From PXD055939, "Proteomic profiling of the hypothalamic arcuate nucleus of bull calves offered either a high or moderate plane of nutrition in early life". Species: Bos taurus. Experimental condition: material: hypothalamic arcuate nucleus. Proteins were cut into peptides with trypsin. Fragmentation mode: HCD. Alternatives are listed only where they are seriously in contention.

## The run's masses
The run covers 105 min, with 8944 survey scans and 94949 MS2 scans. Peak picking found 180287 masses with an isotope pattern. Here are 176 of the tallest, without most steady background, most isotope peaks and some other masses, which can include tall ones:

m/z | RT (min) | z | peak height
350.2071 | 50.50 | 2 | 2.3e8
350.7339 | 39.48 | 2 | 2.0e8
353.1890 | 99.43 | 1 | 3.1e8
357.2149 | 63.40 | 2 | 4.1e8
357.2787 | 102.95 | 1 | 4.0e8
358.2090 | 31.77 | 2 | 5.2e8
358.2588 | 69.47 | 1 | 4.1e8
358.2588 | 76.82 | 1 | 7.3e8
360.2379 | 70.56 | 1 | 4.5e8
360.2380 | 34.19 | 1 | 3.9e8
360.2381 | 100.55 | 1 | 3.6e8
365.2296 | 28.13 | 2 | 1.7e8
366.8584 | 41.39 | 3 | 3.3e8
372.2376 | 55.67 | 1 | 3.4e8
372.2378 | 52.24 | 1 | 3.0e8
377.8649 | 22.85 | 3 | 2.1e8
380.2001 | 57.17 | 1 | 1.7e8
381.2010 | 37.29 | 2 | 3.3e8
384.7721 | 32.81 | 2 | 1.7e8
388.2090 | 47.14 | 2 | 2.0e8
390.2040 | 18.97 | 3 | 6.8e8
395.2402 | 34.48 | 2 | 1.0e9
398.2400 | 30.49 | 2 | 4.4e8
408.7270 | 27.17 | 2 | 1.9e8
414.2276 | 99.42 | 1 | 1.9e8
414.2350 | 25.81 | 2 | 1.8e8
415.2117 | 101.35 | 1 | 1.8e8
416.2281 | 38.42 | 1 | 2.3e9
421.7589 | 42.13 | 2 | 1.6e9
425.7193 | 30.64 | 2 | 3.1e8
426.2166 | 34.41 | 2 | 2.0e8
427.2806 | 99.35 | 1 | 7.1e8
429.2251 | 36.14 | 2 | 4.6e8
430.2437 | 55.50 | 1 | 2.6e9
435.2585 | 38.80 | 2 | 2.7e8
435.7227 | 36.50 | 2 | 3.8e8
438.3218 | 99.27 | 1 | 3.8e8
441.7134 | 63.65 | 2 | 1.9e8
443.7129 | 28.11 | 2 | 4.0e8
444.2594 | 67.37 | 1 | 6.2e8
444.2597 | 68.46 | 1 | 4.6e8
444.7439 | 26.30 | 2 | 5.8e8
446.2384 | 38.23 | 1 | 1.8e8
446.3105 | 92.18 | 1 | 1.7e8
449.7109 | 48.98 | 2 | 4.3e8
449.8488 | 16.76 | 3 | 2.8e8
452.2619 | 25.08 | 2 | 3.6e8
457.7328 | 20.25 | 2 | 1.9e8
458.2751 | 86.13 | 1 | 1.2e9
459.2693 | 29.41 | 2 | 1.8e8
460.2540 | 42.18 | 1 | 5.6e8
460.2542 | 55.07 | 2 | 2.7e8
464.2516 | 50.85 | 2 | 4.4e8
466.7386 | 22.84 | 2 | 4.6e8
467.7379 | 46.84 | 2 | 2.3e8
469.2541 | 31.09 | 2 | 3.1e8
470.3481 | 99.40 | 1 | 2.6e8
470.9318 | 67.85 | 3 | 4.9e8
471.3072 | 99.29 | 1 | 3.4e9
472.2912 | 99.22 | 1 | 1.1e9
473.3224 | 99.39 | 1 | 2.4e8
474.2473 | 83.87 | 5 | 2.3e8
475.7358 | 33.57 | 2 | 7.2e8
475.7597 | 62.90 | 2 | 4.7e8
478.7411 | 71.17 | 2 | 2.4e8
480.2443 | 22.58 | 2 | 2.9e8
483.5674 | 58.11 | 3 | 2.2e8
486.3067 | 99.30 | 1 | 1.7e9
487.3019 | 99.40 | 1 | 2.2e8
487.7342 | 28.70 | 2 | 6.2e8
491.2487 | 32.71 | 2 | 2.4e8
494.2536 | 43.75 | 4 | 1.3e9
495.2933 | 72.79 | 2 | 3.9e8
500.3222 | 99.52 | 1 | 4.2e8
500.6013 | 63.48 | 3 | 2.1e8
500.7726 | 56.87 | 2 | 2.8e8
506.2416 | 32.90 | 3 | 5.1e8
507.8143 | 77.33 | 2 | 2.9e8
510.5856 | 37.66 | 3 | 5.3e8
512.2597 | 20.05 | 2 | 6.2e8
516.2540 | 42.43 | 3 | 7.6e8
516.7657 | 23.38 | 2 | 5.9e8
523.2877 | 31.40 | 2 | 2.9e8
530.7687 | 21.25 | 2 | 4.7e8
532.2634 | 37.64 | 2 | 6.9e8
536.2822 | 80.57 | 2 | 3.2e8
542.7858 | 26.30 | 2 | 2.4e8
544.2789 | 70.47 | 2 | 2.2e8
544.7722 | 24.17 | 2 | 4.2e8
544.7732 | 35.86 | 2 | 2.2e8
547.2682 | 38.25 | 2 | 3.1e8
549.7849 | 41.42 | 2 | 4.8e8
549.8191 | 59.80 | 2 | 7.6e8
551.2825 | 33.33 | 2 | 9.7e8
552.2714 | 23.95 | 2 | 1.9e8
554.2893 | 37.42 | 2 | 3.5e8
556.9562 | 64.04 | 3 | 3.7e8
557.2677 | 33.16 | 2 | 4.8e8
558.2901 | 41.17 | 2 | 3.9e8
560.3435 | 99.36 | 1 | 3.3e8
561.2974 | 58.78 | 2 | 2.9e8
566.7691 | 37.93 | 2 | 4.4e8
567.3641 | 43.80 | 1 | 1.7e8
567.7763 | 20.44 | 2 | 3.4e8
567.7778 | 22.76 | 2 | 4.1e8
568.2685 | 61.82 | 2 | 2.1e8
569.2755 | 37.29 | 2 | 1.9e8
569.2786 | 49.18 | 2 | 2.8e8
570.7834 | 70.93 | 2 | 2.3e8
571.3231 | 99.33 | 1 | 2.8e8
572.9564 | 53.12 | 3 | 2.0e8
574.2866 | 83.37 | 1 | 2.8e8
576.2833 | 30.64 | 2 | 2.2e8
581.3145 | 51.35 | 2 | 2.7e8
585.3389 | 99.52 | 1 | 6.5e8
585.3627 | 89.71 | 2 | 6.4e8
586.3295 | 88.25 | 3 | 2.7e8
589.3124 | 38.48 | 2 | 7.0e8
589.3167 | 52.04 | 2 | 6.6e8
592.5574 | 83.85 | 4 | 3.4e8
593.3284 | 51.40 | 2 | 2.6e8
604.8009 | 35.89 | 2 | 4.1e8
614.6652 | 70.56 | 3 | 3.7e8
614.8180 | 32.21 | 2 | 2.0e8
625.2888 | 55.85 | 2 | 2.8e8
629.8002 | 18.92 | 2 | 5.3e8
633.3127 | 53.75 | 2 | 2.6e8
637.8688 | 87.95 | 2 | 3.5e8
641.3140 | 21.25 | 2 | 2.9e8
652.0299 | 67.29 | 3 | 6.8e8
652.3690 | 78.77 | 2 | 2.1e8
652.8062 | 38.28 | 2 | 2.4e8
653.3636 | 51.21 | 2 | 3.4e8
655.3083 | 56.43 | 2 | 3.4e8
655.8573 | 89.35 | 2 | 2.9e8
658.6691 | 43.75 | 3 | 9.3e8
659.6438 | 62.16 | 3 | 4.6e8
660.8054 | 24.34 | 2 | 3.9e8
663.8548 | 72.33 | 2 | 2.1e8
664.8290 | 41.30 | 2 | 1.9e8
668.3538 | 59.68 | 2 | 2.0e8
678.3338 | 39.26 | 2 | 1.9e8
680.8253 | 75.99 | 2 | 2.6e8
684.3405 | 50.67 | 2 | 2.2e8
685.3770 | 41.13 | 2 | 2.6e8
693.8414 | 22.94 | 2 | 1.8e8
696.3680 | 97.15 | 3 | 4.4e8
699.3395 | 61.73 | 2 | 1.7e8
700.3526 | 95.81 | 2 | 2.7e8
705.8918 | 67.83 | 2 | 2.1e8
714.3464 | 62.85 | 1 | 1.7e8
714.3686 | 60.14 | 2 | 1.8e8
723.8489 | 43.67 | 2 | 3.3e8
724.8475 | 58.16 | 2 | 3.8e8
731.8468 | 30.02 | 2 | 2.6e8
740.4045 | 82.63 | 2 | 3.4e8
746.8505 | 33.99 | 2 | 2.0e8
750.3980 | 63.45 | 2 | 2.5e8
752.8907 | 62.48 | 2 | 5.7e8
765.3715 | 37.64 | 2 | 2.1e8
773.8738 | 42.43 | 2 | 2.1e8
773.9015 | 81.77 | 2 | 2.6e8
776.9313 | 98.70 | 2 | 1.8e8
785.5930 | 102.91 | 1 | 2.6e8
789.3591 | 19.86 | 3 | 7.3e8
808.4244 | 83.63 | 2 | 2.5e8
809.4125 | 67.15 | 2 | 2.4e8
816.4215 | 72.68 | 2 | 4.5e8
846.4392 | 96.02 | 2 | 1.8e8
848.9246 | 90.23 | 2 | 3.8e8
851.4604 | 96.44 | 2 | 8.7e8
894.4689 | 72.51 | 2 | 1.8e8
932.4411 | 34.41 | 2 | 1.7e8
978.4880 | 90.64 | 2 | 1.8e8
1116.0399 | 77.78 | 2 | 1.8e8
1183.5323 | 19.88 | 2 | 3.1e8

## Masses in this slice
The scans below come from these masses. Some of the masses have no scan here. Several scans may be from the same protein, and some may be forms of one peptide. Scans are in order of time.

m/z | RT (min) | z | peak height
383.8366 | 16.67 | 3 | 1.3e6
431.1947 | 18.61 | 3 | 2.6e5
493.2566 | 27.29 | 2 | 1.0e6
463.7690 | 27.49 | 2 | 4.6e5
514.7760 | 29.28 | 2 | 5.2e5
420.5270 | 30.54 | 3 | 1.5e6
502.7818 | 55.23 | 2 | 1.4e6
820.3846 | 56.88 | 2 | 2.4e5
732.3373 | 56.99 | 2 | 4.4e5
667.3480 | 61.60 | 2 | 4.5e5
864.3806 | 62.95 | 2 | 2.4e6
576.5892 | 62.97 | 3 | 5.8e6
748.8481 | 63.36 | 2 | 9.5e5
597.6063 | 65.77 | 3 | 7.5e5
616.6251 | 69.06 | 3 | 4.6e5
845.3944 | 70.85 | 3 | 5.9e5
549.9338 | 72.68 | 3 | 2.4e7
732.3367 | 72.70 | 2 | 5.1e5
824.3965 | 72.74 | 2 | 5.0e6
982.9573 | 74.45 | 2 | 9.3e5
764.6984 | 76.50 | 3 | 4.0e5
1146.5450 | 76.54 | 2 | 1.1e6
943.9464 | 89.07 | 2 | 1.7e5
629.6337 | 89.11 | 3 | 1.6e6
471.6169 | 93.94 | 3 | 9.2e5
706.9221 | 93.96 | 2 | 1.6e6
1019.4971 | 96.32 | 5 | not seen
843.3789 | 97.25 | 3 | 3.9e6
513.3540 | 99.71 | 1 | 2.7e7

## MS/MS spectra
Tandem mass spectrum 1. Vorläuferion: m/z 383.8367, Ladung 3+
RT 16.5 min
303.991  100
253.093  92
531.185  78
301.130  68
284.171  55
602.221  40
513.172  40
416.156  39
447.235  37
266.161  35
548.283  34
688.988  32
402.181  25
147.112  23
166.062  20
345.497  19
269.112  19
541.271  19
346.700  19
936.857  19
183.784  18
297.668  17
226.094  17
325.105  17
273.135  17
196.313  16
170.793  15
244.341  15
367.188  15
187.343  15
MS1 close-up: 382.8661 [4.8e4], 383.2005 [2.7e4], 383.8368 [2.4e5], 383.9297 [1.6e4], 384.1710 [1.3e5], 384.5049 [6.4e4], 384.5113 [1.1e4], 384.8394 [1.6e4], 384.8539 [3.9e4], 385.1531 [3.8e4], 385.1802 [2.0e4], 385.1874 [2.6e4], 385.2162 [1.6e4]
Candidates:
1. DHYDATYHK	99%
Fragment annotation:
147.11  y1+
253.09  b2+
266.16  y2-H2O+
273.14  internal HY-CO
284.17  y2+
301.13  internal HY
345.50  y8+++
416.16  b3+
447.24  y3+
513.17  b4-H2O+
531.19  b4+
548.28  y4+
602.22  b5+

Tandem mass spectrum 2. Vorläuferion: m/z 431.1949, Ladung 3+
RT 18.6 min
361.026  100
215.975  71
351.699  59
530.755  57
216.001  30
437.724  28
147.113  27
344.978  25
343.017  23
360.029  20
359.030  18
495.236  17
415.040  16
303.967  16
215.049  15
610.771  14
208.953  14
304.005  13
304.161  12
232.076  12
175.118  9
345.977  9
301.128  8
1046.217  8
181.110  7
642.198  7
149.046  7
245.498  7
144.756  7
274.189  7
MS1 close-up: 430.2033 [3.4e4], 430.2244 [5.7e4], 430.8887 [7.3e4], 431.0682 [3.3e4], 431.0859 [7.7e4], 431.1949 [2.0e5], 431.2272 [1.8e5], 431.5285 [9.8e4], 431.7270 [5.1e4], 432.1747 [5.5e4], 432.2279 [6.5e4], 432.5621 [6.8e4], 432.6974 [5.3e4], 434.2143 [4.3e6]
Candidates:
1. AC(cam)ADGDLREER	99%
Fragment annotation:
175.12  y1+
232.08  b2+
304.16  y2+
351.70  y5++
437.72  y7++
495.24  y8++
530.76  y9++
610.77  y10++

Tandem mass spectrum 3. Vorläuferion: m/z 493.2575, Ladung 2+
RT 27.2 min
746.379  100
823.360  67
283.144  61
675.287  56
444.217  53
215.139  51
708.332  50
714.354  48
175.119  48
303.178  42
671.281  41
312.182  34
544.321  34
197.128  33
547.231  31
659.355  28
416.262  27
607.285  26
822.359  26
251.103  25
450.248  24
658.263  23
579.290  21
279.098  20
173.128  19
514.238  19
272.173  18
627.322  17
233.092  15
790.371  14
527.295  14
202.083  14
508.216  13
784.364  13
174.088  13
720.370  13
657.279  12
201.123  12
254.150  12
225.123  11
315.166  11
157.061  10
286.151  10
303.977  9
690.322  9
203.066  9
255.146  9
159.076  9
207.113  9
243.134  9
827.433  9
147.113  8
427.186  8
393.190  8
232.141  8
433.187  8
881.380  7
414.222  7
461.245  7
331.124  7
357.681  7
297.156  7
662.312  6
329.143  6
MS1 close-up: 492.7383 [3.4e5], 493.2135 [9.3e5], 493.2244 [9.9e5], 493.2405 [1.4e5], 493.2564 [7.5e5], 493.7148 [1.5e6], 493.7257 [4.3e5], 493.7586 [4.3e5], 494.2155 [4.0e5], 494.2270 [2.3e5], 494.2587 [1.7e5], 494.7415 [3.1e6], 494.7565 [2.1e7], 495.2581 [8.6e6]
Candidates:
1. ASLSLSDHR	90%
Fragment annotation:
159.08  b2+
175.12  y1+
254.15  b3-H2O+
312.18  y2+
357.68  y6++
414.22  y7++
514.24  y4+
627.32  y5+
714.35  y6+
827.43  y7+
Further peaks fit a co-eluting peptide: NSLYDM(ox)AR, charge 2, m/z 493.22; its peaks: b2+ 202.08, b3+ 315.17, y3+ 393.19, y4+ 508.22, y5+ 671.28, y6+ 784.36

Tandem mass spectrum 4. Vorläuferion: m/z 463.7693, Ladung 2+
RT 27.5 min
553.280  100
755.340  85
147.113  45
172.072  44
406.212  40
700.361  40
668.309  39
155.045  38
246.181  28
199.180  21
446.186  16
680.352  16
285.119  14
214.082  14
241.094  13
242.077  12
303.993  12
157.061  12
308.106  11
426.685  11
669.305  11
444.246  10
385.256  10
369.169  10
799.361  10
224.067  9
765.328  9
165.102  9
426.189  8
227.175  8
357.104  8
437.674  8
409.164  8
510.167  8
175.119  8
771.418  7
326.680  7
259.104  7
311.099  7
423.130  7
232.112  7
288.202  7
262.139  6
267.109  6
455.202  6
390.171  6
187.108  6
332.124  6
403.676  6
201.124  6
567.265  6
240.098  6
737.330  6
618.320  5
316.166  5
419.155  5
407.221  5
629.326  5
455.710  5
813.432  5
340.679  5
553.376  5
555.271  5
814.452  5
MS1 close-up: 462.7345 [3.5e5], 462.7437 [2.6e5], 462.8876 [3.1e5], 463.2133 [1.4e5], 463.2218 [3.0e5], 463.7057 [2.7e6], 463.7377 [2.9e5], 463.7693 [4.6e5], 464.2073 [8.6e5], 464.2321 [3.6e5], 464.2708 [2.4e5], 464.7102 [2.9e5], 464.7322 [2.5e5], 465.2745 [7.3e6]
Candidates:
1. ILAANPEAK	98%
Fragment annotation:
147.11  y1+
199.18  a2+
201.12  y2-NH3+
227.18  b2+
407.22  y8++
444.25  y4+
629.33  y6+
700.36  y7+
813.43  y8+

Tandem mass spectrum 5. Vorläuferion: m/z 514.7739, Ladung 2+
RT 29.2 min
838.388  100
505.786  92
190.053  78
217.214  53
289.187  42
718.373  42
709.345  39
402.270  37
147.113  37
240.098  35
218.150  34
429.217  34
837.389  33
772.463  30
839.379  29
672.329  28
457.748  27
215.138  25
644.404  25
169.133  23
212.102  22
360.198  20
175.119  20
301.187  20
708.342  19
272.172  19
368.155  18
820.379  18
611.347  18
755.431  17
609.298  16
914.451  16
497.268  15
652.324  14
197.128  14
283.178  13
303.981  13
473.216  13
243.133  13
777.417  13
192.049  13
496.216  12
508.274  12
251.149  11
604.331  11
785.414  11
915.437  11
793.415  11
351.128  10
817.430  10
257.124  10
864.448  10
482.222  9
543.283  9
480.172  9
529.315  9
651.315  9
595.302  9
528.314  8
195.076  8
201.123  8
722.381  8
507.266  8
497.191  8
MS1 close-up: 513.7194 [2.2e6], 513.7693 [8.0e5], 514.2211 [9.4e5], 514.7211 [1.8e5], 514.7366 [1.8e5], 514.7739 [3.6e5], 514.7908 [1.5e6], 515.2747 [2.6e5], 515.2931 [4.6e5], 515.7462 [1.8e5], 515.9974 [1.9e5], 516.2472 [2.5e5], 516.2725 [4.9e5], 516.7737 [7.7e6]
Candidates:
1. GGPVNAELSGK	90%
Fragment annotation:
147.11  y1+
212.10  b3+
457.75  y9++
604.33  y6+
718.37  y7+
817.43  y8+

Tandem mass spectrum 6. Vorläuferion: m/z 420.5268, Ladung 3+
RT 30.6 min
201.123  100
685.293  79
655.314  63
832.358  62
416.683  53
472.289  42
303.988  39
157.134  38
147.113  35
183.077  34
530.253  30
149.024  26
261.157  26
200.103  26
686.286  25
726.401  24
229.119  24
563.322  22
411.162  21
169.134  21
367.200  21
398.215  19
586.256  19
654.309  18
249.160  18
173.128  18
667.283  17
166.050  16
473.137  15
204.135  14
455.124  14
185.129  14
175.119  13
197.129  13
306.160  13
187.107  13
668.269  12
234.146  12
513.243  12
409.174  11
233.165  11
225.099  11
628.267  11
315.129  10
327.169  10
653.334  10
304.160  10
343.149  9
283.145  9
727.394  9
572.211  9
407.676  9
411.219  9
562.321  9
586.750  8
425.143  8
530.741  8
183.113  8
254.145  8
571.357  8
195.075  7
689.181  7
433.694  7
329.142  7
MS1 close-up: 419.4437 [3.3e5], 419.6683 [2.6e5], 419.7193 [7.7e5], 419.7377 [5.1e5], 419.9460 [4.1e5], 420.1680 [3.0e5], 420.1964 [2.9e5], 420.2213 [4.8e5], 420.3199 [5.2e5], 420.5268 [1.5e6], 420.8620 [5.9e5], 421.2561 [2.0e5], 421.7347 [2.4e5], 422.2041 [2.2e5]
Candidates:
1. AQDLFGDDHNK	99%
Fragment annotation:
147.11  y1+
183.08  b2-NH3+
200.10  b2+
261.16  y2+
315.13  b3+
343.15  y6++
398.22  y3+
407.68  y7-H2O++
416.68  y7++
425.14  internal GDDH
513.24  y4+
530.74  y9++
586.26  y10-NH3++
628.27  y5+
667.28  y6-H2O+
668.27  y6-NH3+
685.29  y6+
832.36  y7+

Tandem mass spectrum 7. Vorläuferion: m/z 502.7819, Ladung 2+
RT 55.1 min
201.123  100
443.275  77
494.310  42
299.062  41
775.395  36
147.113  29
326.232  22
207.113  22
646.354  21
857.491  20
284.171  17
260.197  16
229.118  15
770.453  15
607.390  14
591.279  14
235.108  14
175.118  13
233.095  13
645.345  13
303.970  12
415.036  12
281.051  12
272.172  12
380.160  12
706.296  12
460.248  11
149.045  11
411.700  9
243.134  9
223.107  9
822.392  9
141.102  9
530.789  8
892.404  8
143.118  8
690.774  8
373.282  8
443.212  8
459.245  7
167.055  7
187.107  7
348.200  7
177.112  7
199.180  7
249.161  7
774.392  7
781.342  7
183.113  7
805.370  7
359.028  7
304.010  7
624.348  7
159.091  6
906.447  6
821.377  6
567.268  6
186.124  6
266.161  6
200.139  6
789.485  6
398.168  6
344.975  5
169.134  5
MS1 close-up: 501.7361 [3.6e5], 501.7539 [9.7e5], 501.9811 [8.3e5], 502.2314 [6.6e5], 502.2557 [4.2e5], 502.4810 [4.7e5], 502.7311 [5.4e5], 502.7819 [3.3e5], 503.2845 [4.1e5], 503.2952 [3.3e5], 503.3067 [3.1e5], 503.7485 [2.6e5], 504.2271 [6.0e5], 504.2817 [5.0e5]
Candidates:
1. FSYLPIHK	99%
Fragment annotation:
147.11  y1+
207.11  a2+
235.11  b2+
266.16  y2-H2O+
284.17  y2+
348.20  internal PIH
380.16  b3-H2O+
398.17  b3+
494.31  y4+
607.39  y5+
770.45  y6+
857.49  y7+

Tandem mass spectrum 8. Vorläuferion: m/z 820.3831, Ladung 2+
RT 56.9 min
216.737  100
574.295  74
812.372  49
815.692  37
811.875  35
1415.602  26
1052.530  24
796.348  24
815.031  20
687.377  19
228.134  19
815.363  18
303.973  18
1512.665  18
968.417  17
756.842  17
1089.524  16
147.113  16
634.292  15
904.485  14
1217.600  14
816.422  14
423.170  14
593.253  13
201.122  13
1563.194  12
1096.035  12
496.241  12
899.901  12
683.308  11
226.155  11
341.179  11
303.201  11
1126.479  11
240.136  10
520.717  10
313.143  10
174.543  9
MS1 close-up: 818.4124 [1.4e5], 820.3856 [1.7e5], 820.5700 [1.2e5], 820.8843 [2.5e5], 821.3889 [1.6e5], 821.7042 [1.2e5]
Candidates:
1. M(ox)FQQC(cam)LELPSQSR	90%
Fragment annotation:
423.17  b3+
574.30  y5+
687.38  y6+
811.88  parent-NH3++
812.37  parent-NH3++ isotope
816.42  y7+
1089.52  y9+
1217.60  y10+

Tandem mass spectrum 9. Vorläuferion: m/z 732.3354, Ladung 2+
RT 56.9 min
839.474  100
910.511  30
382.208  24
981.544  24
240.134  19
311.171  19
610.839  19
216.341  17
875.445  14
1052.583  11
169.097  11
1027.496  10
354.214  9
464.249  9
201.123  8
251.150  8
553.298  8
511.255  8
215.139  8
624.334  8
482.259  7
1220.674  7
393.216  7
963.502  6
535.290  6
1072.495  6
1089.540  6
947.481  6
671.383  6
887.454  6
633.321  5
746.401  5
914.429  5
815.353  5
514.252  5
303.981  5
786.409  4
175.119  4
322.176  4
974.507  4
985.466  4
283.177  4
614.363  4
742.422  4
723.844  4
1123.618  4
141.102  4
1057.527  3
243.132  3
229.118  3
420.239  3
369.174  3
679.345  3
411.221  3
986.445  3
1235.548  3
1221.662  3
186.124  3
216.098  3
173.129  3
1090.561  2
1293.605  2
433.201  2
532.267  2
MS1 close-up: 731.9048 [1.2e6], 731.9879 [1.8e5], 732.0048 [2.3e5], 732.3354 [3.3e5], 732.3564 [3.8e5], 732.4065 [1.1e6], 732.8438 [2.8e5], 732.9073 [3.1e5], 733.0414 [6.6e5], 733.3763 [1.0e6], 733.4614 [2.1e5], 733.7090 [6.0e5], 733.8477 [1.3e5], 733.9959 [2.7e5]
Candidates:
1. DIYSAVEDASHEK	70%
Fragment annotation:
201.12  a2+
229.12  b2+
815.35  y7+
914.43  y8+
985.47  y9+
1072.50  y10+
1235.55  y11+

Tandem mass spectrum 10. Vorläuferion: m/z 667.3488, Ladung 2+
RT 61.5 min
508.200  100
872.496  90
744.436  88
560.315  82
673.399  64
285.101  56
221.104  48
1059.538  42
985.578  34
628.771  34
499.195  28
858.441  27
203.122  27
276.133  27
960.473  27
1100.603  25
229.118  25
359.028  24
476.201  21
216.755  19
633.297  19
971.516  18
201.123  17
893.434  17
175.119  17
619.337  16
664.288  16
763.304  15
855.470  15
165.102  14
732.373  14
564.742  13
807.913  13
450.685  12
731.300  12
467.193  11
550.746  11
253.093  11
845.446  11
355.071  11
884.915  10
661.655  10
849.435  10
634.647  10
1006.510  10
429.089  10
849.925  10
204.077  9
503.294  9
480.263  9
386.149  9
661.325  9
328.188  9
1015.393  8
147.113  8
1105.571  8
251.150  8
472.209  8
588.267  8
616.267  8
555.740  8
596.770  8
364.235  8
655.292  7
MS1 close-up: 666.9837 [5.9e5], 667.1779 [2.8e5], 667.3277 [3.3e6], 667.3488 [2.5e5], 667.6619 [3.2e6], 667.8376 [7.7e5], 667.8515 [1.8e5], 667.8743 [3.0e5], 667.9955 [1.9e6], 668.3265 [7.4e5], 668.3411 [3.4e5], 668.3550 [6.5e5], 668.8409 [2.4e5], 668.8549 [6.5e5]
Candidates:
1. VEVLYEDEPLK	90%
Fragment annotation:
147.11  y1+
201.12  a2+
229.12  b2+
328.19  b3+
893.43  y7+
1006.51  y8+
1105.57  y9+
Further peaks fit a co-eluting peptide: M(ox)HTTFEHDIQALGTQVR, charge 3, m/z 667.33; its peaks: y1+ 175.12, b2+ 285.10, b3+ 386.15, y4+ 503.29, y5+ 560.32, y6+ 673.40, y7+ 744.44, b6+ 763.30, y8+ 872.50, y9+ 985.58, b8+ 1015.39, y10+ 1100.60

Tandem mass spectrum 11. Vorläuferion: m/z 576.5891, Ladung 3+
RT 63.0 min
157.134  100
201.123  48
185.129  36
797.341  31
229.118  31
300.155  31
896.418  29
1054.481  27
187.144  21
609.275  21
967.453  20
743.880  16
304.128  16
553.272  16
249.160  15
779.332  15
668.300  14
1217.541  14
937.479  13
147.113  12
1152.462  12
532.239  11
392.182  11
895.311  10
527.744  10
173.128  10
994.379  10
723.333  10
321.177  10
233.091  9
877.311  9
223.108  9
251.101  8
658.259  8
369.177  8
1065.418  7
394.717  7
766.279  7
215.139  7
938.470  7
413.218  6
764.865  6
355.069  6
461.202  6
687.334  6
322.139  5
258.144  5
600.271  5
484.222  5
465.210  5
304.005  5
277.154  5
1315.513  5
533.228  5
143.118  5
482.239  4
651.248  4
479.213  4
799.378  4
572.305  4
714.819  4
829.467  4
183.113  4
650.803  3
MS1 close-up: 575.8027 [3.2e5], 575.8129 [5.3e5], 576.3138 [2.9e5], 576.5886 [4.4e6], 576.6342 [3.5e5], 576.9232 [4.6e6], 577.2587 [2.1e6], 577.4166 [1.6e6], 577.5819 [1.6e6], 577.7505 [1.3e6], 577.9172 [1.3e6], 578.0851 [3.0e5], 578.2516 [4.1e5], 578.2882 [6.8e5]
Candidates:
1. ALDIYSAVEDAS(ph)HEK	98%
Fragment annotation:
147.11  y1+
157.13  a2+
185.13  b2+
201.12  internal LD-CO
223.11  internal YS-CO
229.12  internal LD
233.09  internal YS-H2O
249.16  internal IY-CO
251.10  internal YS
258.14  y2-H2O+
277.15  internal IY
300.16  b3+
304.13  internal YSA-H2O
322.14  internal YSA
392.18  internal DIY
413.22  y3+
479.21  internal DIYS
482.24  y4-H3PO4+
484.22  y9-H3PO4++
527.74  y10-H3PO4++
553.27  y5-H3PO4+
609.28  y11-H3PO4++
651.25  y5+
658.26  y11++
668.30  y6-H3PO4+
714.82  y12++
723.33  y13-H3PO4++
766.28  y6+
797.34  y7-H3PO4+
877.31  y7-H2O+
895.31  y7+
896.42  y8-H3PO4+
967.45  y9-H3PO4+
994.38  y8+
1054.48  y10-H3PO4+
1065.42  y9+
1152.46  y10+
1217.54  y11-H3PO4+
1315.51  y11+

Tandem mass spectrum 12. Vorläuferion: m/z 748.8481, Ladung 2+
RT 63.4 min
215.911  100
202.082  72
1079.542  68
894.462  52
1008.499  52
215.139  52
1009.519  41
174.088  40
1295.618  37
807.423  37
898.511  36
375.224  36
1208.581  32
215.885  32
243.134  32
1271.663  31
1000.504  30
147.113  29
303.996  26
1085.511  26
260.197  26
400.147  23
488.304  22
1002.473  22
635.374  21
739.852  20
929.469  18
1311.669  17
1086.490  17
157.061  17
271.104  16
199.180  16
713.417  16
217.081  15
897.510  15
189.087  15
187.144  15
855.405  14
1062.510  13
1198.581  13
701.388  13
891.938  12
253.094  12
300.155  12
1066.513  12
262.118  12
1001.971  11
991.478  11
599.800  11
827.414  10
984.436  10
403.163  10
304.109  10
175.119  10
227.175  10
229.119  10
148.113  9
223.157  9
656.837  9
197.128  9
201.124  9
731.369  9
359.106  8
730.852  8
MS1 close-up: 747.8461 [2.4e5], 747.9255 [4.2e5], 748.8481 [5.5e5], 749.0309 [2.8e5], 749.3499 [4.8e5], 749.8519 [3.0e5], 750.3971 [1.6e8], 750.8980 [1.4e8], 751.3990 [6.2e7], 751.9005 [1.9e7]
Candidates:
1. NSSEANSGDFLDLK	99%
Fragment annotation:
147.11  y1+
174.09  a2+
189.09  internal SE-CO
201.12  internal LD-CO
202.08  b2+
217.08  internal SE
229.12  internal LD
260.20  y2+
271.10  b3-H2O+
375.22  y3+
400.15  b4-H2O+
488.30  y4+
635.37  y5+
807.42  y7+
894.46  y8+
991.48  y9-NH3+
1008.50  y9+
1062.51  y10-NH3+
1079.54  y10+
1208.58  y11+
1295.62  y12+

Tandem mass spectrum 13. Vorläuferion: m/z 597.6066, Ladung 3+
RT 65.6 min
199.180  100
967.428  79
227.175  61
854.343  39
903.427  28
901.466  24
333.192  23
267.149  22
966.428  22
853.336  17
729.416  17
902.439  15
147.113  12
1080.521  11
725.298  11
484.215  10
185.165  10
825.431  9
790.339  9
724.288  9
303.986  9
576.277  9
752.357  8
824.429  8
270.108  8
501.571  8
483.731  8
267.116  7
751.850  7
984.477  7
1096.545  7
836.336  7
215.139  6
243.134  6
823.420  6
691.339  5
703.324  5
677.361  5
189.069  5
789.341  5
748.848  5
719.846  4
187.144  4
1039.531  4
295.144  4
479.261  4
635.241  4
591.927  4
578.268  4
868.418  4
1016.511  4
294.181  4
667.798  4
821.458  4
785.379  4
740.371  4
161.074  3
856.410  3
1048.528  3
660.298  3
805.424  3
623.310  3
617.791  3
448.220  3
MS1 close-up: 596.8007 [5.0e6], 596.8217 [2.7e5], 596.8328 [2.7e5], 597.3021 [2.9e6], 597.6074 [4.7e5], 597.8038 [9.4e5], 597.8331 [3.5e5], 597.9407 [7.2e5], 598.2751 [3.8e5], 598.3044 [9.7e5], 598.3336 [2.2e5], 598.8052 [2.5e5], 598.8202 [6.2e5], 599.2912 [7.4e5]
Candidates:
1. M(ox)FDSSSYHGQDLLFK	90%
Fragment annotation:
147.11  y1+
267.12  a2+
294.18  y2+
479.26  y8++
576.28  parent-CH4SO+++
591.93  parent-NH3+++
691.34  y12++
748.85  y13++

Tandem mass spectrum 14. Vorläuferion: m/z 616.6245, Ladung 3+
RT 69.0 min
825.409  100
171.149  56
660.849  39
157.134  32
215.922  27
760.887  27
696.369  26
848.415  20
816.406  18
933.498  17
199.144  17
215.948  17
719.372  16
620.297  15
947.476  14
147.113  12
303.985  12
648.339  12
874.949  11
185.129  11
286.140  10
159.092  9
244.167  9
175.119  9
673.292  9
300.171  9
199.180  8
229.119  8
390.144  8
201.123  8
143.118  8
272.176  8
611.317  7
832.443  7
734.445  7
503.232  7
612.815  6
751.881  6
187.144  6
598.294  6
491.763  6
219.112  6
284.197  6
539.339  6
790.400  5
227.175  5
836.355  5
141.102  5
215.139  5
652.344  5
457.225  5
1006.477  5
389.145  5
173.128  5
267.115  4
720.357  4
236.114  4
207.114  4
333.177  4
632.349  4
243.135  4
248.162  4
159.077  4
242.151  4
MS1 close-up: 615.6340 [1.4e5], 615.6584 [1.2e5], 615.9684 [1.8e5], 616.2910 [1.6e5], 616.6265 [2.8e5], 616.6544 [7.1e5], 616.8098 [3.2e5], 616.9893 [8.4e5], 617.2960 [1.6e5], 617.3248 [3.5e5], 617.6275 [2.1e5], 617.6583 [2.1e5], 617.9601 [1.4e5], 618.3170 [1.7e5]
Candidates: not identified

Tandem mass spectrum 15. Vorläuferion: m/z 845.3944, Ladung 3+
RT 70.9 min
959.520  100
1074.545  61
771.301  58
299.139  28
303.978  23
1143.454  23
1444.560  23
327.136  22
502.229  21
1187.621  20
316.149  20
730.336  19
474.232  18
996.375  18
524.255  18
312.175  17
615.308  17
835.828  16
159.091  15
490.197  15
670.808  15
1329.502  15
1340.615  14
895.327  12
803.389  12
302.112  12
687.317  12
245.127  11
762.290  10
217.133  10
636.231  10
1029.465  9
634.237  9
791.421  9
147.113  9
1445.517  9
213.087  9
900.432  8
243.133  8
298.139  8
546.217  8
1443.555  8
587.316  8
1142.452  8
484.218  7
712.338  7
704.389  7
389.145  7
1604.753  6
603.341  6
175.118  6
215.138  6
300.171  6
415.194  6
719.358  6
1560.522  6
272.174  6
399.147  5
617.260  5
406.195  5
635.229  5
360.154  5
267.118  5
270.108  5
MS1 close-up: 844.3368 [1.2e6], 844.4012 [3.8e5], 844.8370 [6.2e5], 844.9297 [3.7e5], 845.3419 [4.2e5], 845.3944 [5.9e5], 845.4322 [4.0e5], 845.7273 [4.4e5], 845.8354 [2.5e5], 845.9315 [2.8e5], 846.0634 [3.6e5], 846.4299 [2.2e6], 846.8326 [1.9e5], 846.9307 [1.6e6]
Candidates:
1. YYYVQNVYTPVDENVYPDHR	99%
Fragment annotation:
175.12  y1+
299.14  a2+
312.18  y2+
327.14  b2+
490.20  b3+
524.26  y4+
670.81  y11++
687.32  y5+
712.34  y12-H2O++
900.43  y7+
1029.47  y8+
1340.62  y11+
1604.75  y13+

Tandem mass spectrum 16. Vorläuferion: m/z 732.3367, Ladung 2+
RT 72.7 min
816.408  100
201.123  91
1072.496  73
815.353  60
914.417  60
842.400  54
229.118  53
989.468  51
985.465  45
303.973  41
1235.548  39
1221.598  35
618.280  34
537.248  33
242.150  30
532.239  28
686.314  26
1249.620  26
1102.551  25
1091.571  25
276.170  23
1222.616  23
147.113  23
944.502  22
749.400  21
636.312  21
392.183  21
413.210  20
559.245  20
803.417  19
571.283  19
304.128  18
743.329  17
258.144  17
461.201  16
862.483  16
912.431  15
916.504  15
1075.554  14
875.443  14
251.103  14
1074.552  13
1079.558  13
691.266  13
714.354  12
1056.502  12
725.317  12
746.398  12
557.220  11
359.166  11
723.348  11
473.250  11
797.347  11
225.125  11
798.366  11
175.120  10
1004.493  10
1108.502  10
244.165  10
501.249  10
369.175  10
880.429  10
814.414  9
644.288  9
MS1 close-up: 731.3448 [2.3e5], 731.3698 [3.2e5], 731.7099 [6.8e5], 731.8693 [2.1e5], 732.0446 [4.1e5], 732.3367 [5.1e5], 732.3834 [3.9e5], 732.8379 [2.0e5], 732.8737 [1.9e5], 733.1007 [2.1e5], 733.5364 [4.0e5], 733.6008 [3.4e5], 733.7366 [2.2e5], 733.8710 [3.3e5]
Candidates:
1. DIYSAVEDASHEK	99%
Fragment annotation:
147.11  y1+
201.12  a2+
229.12  b2+
251.10  internal YS
258.14  y2-H2O+
392.18  b3+
413.21  y3+
461.20  b4-H2O+
532.24  b5-H2O+
571.28  y5+
618.28  y11++
686.31  y6+
797.35  y7-H2O+
815.35  y7+
914.42  y8+
985.47  y9+
1072.50  y10+
1235.55  y11+

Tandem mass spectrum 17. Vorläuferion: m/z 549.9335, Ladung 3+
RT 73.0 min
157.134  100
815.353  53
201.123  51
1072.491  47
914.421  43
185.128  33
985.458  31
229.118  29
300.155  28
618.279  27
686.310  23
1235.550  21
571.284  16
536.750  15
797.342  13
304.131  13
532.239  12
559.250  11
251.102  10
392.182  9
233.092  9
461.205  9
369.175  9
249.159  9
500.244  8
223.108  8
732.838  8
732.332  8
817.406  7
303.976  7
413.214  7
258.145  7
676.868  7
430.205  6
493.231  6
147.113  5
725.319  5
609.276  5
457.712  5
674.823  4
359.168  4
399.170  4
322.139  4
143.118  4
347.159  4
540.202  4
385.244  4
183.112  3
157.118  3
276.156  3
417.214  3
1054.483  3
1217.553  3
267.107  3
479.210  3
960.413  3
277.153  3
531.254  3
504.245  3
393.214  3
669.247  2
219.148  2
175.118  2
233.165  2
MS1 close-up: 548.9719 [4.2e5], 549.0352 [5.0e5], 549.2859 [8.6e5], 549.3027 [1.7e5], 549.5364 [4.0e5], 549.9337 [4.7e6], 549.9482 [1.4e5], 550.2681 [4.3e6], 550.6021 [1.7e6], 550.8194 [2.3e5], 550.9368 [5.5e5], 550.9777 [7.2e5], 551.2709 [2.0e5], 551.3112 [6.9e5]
Relative to scan 11, this peptide measures about 79.97 Da lighter. Recurring here: scan 11's b2+, b3+, y1+ and y3+. Shifted by that mass: scan 11's y5+ to 571.28, y6+ to 686.31, y7+ to 815.35, y8+ to 914.42, y9+ to 985.46.
Candidates:
1. ALDIYSAVEDASHEK	99%
Fragment annotation:
147.11  y1+
157.13  a2+
185.13  b2+
201.12  internal LD-CO
223.11  internal YS-CO
229.12  internal LD
233.09  internal YS-H2O
249.16  internal IY-CO
251.10  internal YS
258.15  y2-H2O+
267.11  internal HE
276.16  y2+
277.15  internal IY
300.16  b3+
304.13  internal YSA-H2O
322.14  internal YSA
392.18  internal DIY
413.21  y3+
457.71  y8++
479.21  internal DIYS
493.23  y9++
500.24  y4+
536.75  y10++
571.28  y5+
609.28  y11-H2O++
618.28  y11++
674.82  y12++
686.31  y6+
732.33  y13++
732.84  y13++ isotope
797.34  y7-H2O+
815.35  y7+
914.42  y8+
985.46  y9+
1054.48  y10-H2O+
1072.49  y10+
1235.55  y11+

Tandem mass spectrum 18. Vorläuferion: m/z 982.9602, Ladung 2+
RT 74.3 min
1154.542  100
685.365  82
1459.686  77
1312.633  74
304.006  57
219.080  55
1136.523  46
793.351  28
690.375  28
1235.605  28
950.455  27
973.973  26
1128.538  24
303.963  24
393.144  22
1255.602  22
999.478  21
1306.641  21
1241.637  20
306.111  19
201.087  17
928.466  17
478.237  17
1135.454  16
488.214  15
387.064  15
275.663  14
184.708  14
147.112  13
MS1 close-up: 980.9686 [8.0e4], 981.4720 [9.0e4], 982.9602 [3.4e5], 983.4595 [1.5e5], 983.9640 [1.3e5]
Candidates:
1. M(ox)ASSIFGTPEENPPSWAK	99%
Fragment annotation:
147.11  y1+
219.08  b2+
306.11  b3+
393.14  b4+
488.21  b5-H2O+
685.37  y6+
793.35  b8-H2O+
928.47  y8+
1136.52  y10-H2O+
1154.54  y10+
1255.60  y11+
1312.63  y12+
1459.69  y13+

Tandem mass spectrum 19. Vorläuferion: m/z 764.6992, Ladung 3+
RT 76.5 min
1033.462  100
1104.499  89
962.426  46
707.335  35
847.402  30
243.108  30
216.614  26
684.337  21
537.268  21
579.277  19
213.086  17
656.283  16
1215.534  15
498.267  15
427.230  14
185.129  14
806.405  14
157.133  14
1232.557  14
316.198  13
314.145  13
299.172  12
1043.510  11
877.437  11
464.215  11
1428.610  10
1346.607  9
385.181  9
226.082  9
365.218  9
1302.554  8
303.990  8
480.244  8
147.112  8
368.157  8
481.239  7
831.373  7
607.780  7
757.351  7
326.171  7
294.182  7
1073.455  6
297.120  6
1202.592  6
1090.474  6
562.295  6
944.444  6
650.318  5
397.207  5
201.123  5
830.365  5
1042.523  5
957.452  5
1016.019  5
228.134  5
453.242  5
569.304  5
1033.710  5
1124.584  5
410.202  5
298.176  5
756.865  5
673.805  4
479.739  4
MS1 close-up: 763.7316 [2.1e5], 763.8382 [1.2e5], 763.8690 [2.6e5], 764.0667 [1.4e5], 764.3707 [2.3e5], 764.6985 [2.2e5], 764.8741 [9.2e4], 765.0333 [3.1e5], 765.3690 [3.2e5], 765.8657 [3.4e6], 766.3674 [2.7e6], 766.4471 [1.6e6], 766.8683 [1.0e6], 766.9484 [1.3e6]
Candidates:
1. NIGDINQDGYPDIAVGAPYDGK	90%
Fragment annotation:
147.11  y1+
228.13  b2+
464.22  y4-H2O+
579.28  y5+
650.32  y6+
707.34  y7+
806.41  y8+
877.44  y9+
1073.46  b10-NH3+
1090.47  b10+
1202.59  y12+
1302.55  b12+

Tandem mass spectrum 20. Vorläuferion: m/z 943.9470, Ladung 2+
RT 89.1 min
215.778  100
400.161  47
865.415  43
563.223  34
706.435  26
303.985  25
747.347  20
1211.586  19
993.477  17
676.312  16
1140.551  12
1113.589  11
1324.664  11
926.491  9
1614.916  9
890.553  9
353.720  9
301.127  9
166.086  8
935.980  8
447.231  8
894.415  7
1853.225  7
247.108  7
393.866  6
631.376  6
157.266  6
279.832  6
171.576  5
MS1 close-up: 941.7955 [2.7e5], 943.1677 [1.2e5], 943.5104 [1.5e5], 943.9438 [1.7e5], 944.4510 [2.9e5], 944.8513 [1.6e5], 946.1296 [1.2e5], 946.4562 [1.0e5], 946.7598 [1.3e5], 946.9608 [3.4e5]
Candidates:
1. DFHYIAFGAPGTYNWK	90%
Fragment annotation:
301.13  internal HY
400.16  b3+
447.23  y3+
563.22  b4+
676.31  b5+
747.35  b6+
865.42  y7+
894.42  b7+
993.48  y9+
1140.55  y10+
1211.59  y11+
1324.66  y12+

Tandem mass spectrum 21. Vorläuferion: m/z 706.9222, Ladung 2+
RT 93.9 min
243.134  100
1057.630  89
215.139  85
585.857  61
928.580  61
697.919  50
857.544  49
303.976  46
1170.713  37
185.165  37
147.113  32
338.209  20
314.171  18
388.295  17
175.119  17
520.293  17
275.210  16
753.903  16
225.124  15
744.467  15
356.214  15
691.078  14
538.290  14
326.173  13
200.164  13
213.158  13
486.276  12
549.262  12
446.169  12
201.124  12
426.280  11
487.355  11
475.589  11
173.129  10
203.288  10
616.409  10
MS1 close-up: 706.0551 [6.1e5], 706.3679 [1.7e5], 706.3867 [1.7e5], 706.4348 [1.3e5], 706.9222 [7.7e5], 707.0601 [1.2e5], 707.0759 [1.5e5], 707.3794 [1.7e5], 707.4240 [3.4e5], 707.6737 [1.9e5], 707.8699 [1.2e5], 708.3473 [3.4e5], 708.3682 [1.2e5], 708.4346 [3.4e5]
Candidates:
1. ELIEALQEVLKK	99%
Fragment annotation:
147.11  y1+
185.17  internal VL-CO
213.16  internal VL
215.14  a2+
225.12  b2-H2O+
243.13  b2+
275.21  y2+
314.17  internal IEA
338.21  b3-H2O+
356.21  b3+
388.30  y3+
487.36  y4+
538.29  b5-H2O+
585.86  y10++
616.41  y5+
697.92  parent-H2O++
744.47  y6+
857.54  y7+
928.58  y8+
1057.63  y9+
1170.71  y10+

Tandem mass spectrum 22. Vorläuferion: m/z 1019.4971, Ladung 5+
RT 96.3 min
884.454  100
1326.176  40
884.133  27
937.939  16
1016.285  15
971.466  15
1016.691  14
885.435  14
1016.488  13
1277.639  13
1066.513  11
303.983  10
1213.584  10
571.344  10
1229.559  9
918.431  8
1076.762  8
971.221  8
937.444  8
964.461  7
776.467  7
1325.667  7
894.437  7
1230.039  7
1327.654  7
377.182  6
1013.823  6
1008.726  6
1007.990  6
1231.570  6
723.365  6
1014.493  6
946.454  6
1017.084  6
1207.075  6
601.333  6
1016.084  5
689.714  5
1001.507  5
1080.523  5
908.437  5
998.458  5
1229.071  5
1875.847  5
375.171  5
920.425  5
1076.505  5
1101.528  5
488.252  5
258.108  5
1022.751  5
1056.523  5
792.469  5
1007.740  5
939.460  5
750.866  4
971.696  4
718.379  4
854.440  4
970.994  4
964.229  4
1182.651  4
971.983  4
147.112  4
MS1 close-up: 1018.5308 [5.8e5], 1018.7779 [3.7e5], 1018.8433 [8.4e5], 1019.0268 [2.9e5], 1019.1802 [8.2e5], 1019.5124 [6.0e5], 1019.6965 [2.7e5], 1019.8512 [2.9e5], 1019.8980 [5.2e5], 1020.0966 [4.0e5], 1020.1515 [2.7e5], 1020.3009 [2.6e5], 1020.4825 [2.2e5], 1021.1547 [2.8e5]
Candidates: unidentified

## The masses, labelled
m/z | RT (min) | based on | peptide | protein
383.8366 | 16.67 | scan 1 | DHYDATYHK | ITGA6
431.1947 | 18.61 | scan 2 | AC(cam)ADGDLREER | ACSF3
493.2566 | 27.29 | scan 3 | ASLSLSDHR | NCKAP1
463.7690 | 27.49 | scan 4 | ILAANPEAK | SUCO
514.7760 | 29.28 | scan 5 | GGPVNAELSGK | SUCO
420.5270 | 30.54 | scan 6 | AQDLFGDDHNK | MELTF
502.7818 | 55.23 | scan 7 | FSYLPIHK | ITGA6
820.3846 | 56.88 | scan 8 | M(ox)FQQC(cam)LELPSQSR | NCKAP1
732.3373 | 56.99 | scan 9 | DIYSAVEDASHEK (uncertain) | CARTPT, if the peptide is right
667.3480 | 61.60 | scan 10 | VEVLYEDEPLK | PCGF2
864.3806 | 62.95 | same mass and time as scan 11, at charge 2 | ALDIYSAVEDAS(ph)HEK | CARTPT
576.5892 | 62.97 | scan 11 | ALDIYSAVEDAS(ph)HEK | CARTPT
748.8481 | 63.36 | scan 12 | NSSEANSGDFLDLK | JPT1
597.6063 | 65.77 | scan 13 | M(ox)FDSSSYHGQDLLFK | MELTF
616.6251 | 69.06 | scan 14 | unlabelled | -
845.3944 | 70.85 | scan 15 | YYYVQNVYTPVDENVYPDHR | PEG10
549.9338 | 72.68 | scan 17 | ALDIYSAVEDASHEK | CARTPT
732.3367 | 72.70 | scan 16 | DIYSAVEDASHEK | CARTPT
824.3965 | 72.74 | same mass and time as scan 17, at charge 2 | ALDIYSAVEDASHEK | CARTPT
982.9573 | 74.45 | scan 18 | M(ox)ASSIFGTPEENPPSWAK | JPT1
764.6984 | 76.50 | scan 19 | NIGDINQDGYPDIAVGAPYDGK | ITGA6
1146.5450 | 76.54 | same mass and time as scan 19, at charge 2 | NIGDINQDGYPDIAVGAPYDGK | ITGA6
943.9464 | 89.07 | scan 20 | DFHYIAFGAPGTYNWK | ITGA6
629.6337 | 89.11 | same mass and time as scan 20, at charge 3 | DFHYIAFGAPGTYNWK | ITGA6
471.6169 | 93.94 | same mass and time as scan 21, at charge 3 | ELIEALQEVLKK | CARTPT
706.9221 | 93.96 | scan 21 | ELIEALQEVLKK | CARTPT
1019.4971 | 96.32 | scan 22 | unlabelled | -
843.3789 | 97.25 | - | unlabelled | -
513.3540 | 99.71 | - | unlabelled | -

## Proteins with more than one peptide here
- Scans 1, 7, 19 and 20: 4 peptides of Integrin alpha-6 (ITGA6, A0AAA9SAT9). These scans cover residues 199-214, 383-404, 652-659 and 1048-1056 of its 1073 residues.
- Scans 3 and 8: 2 peptides of Nck-associated protein 1 (NCKAP1, A0A3Q1MWL3). These scans cover residues 507-515 and 557-569 of its 1133 residues.
- Scans 4 and 5: 2 peptides of SUN domain containing ossification factor (SUCO, A0A3Q1MP74). These scans cover residues 61-71 and 320-328 of its 1253 residues.
- Scans 6 and 13: 2 peptides of Melanotransferrin (MELTF, E1BG25). These scans cover residues 645-655 and 660-674 of its 739 residues.
- Scans 11, 16, 17 and 21: 3 peptides of Cocaine- and amphetamine-regulated transcript protein (CARTPT, Q68RJ9). These scans cover residues 37-63 of its 116 residues. Scan 9 may belong here too.
- Scans 12 and 18: 2 peptides of Jupiter microtubule associated homolog 1 (JPT1, Q3T0T5). These scans cover residues 47-64 and 86-99 of its 154 residues.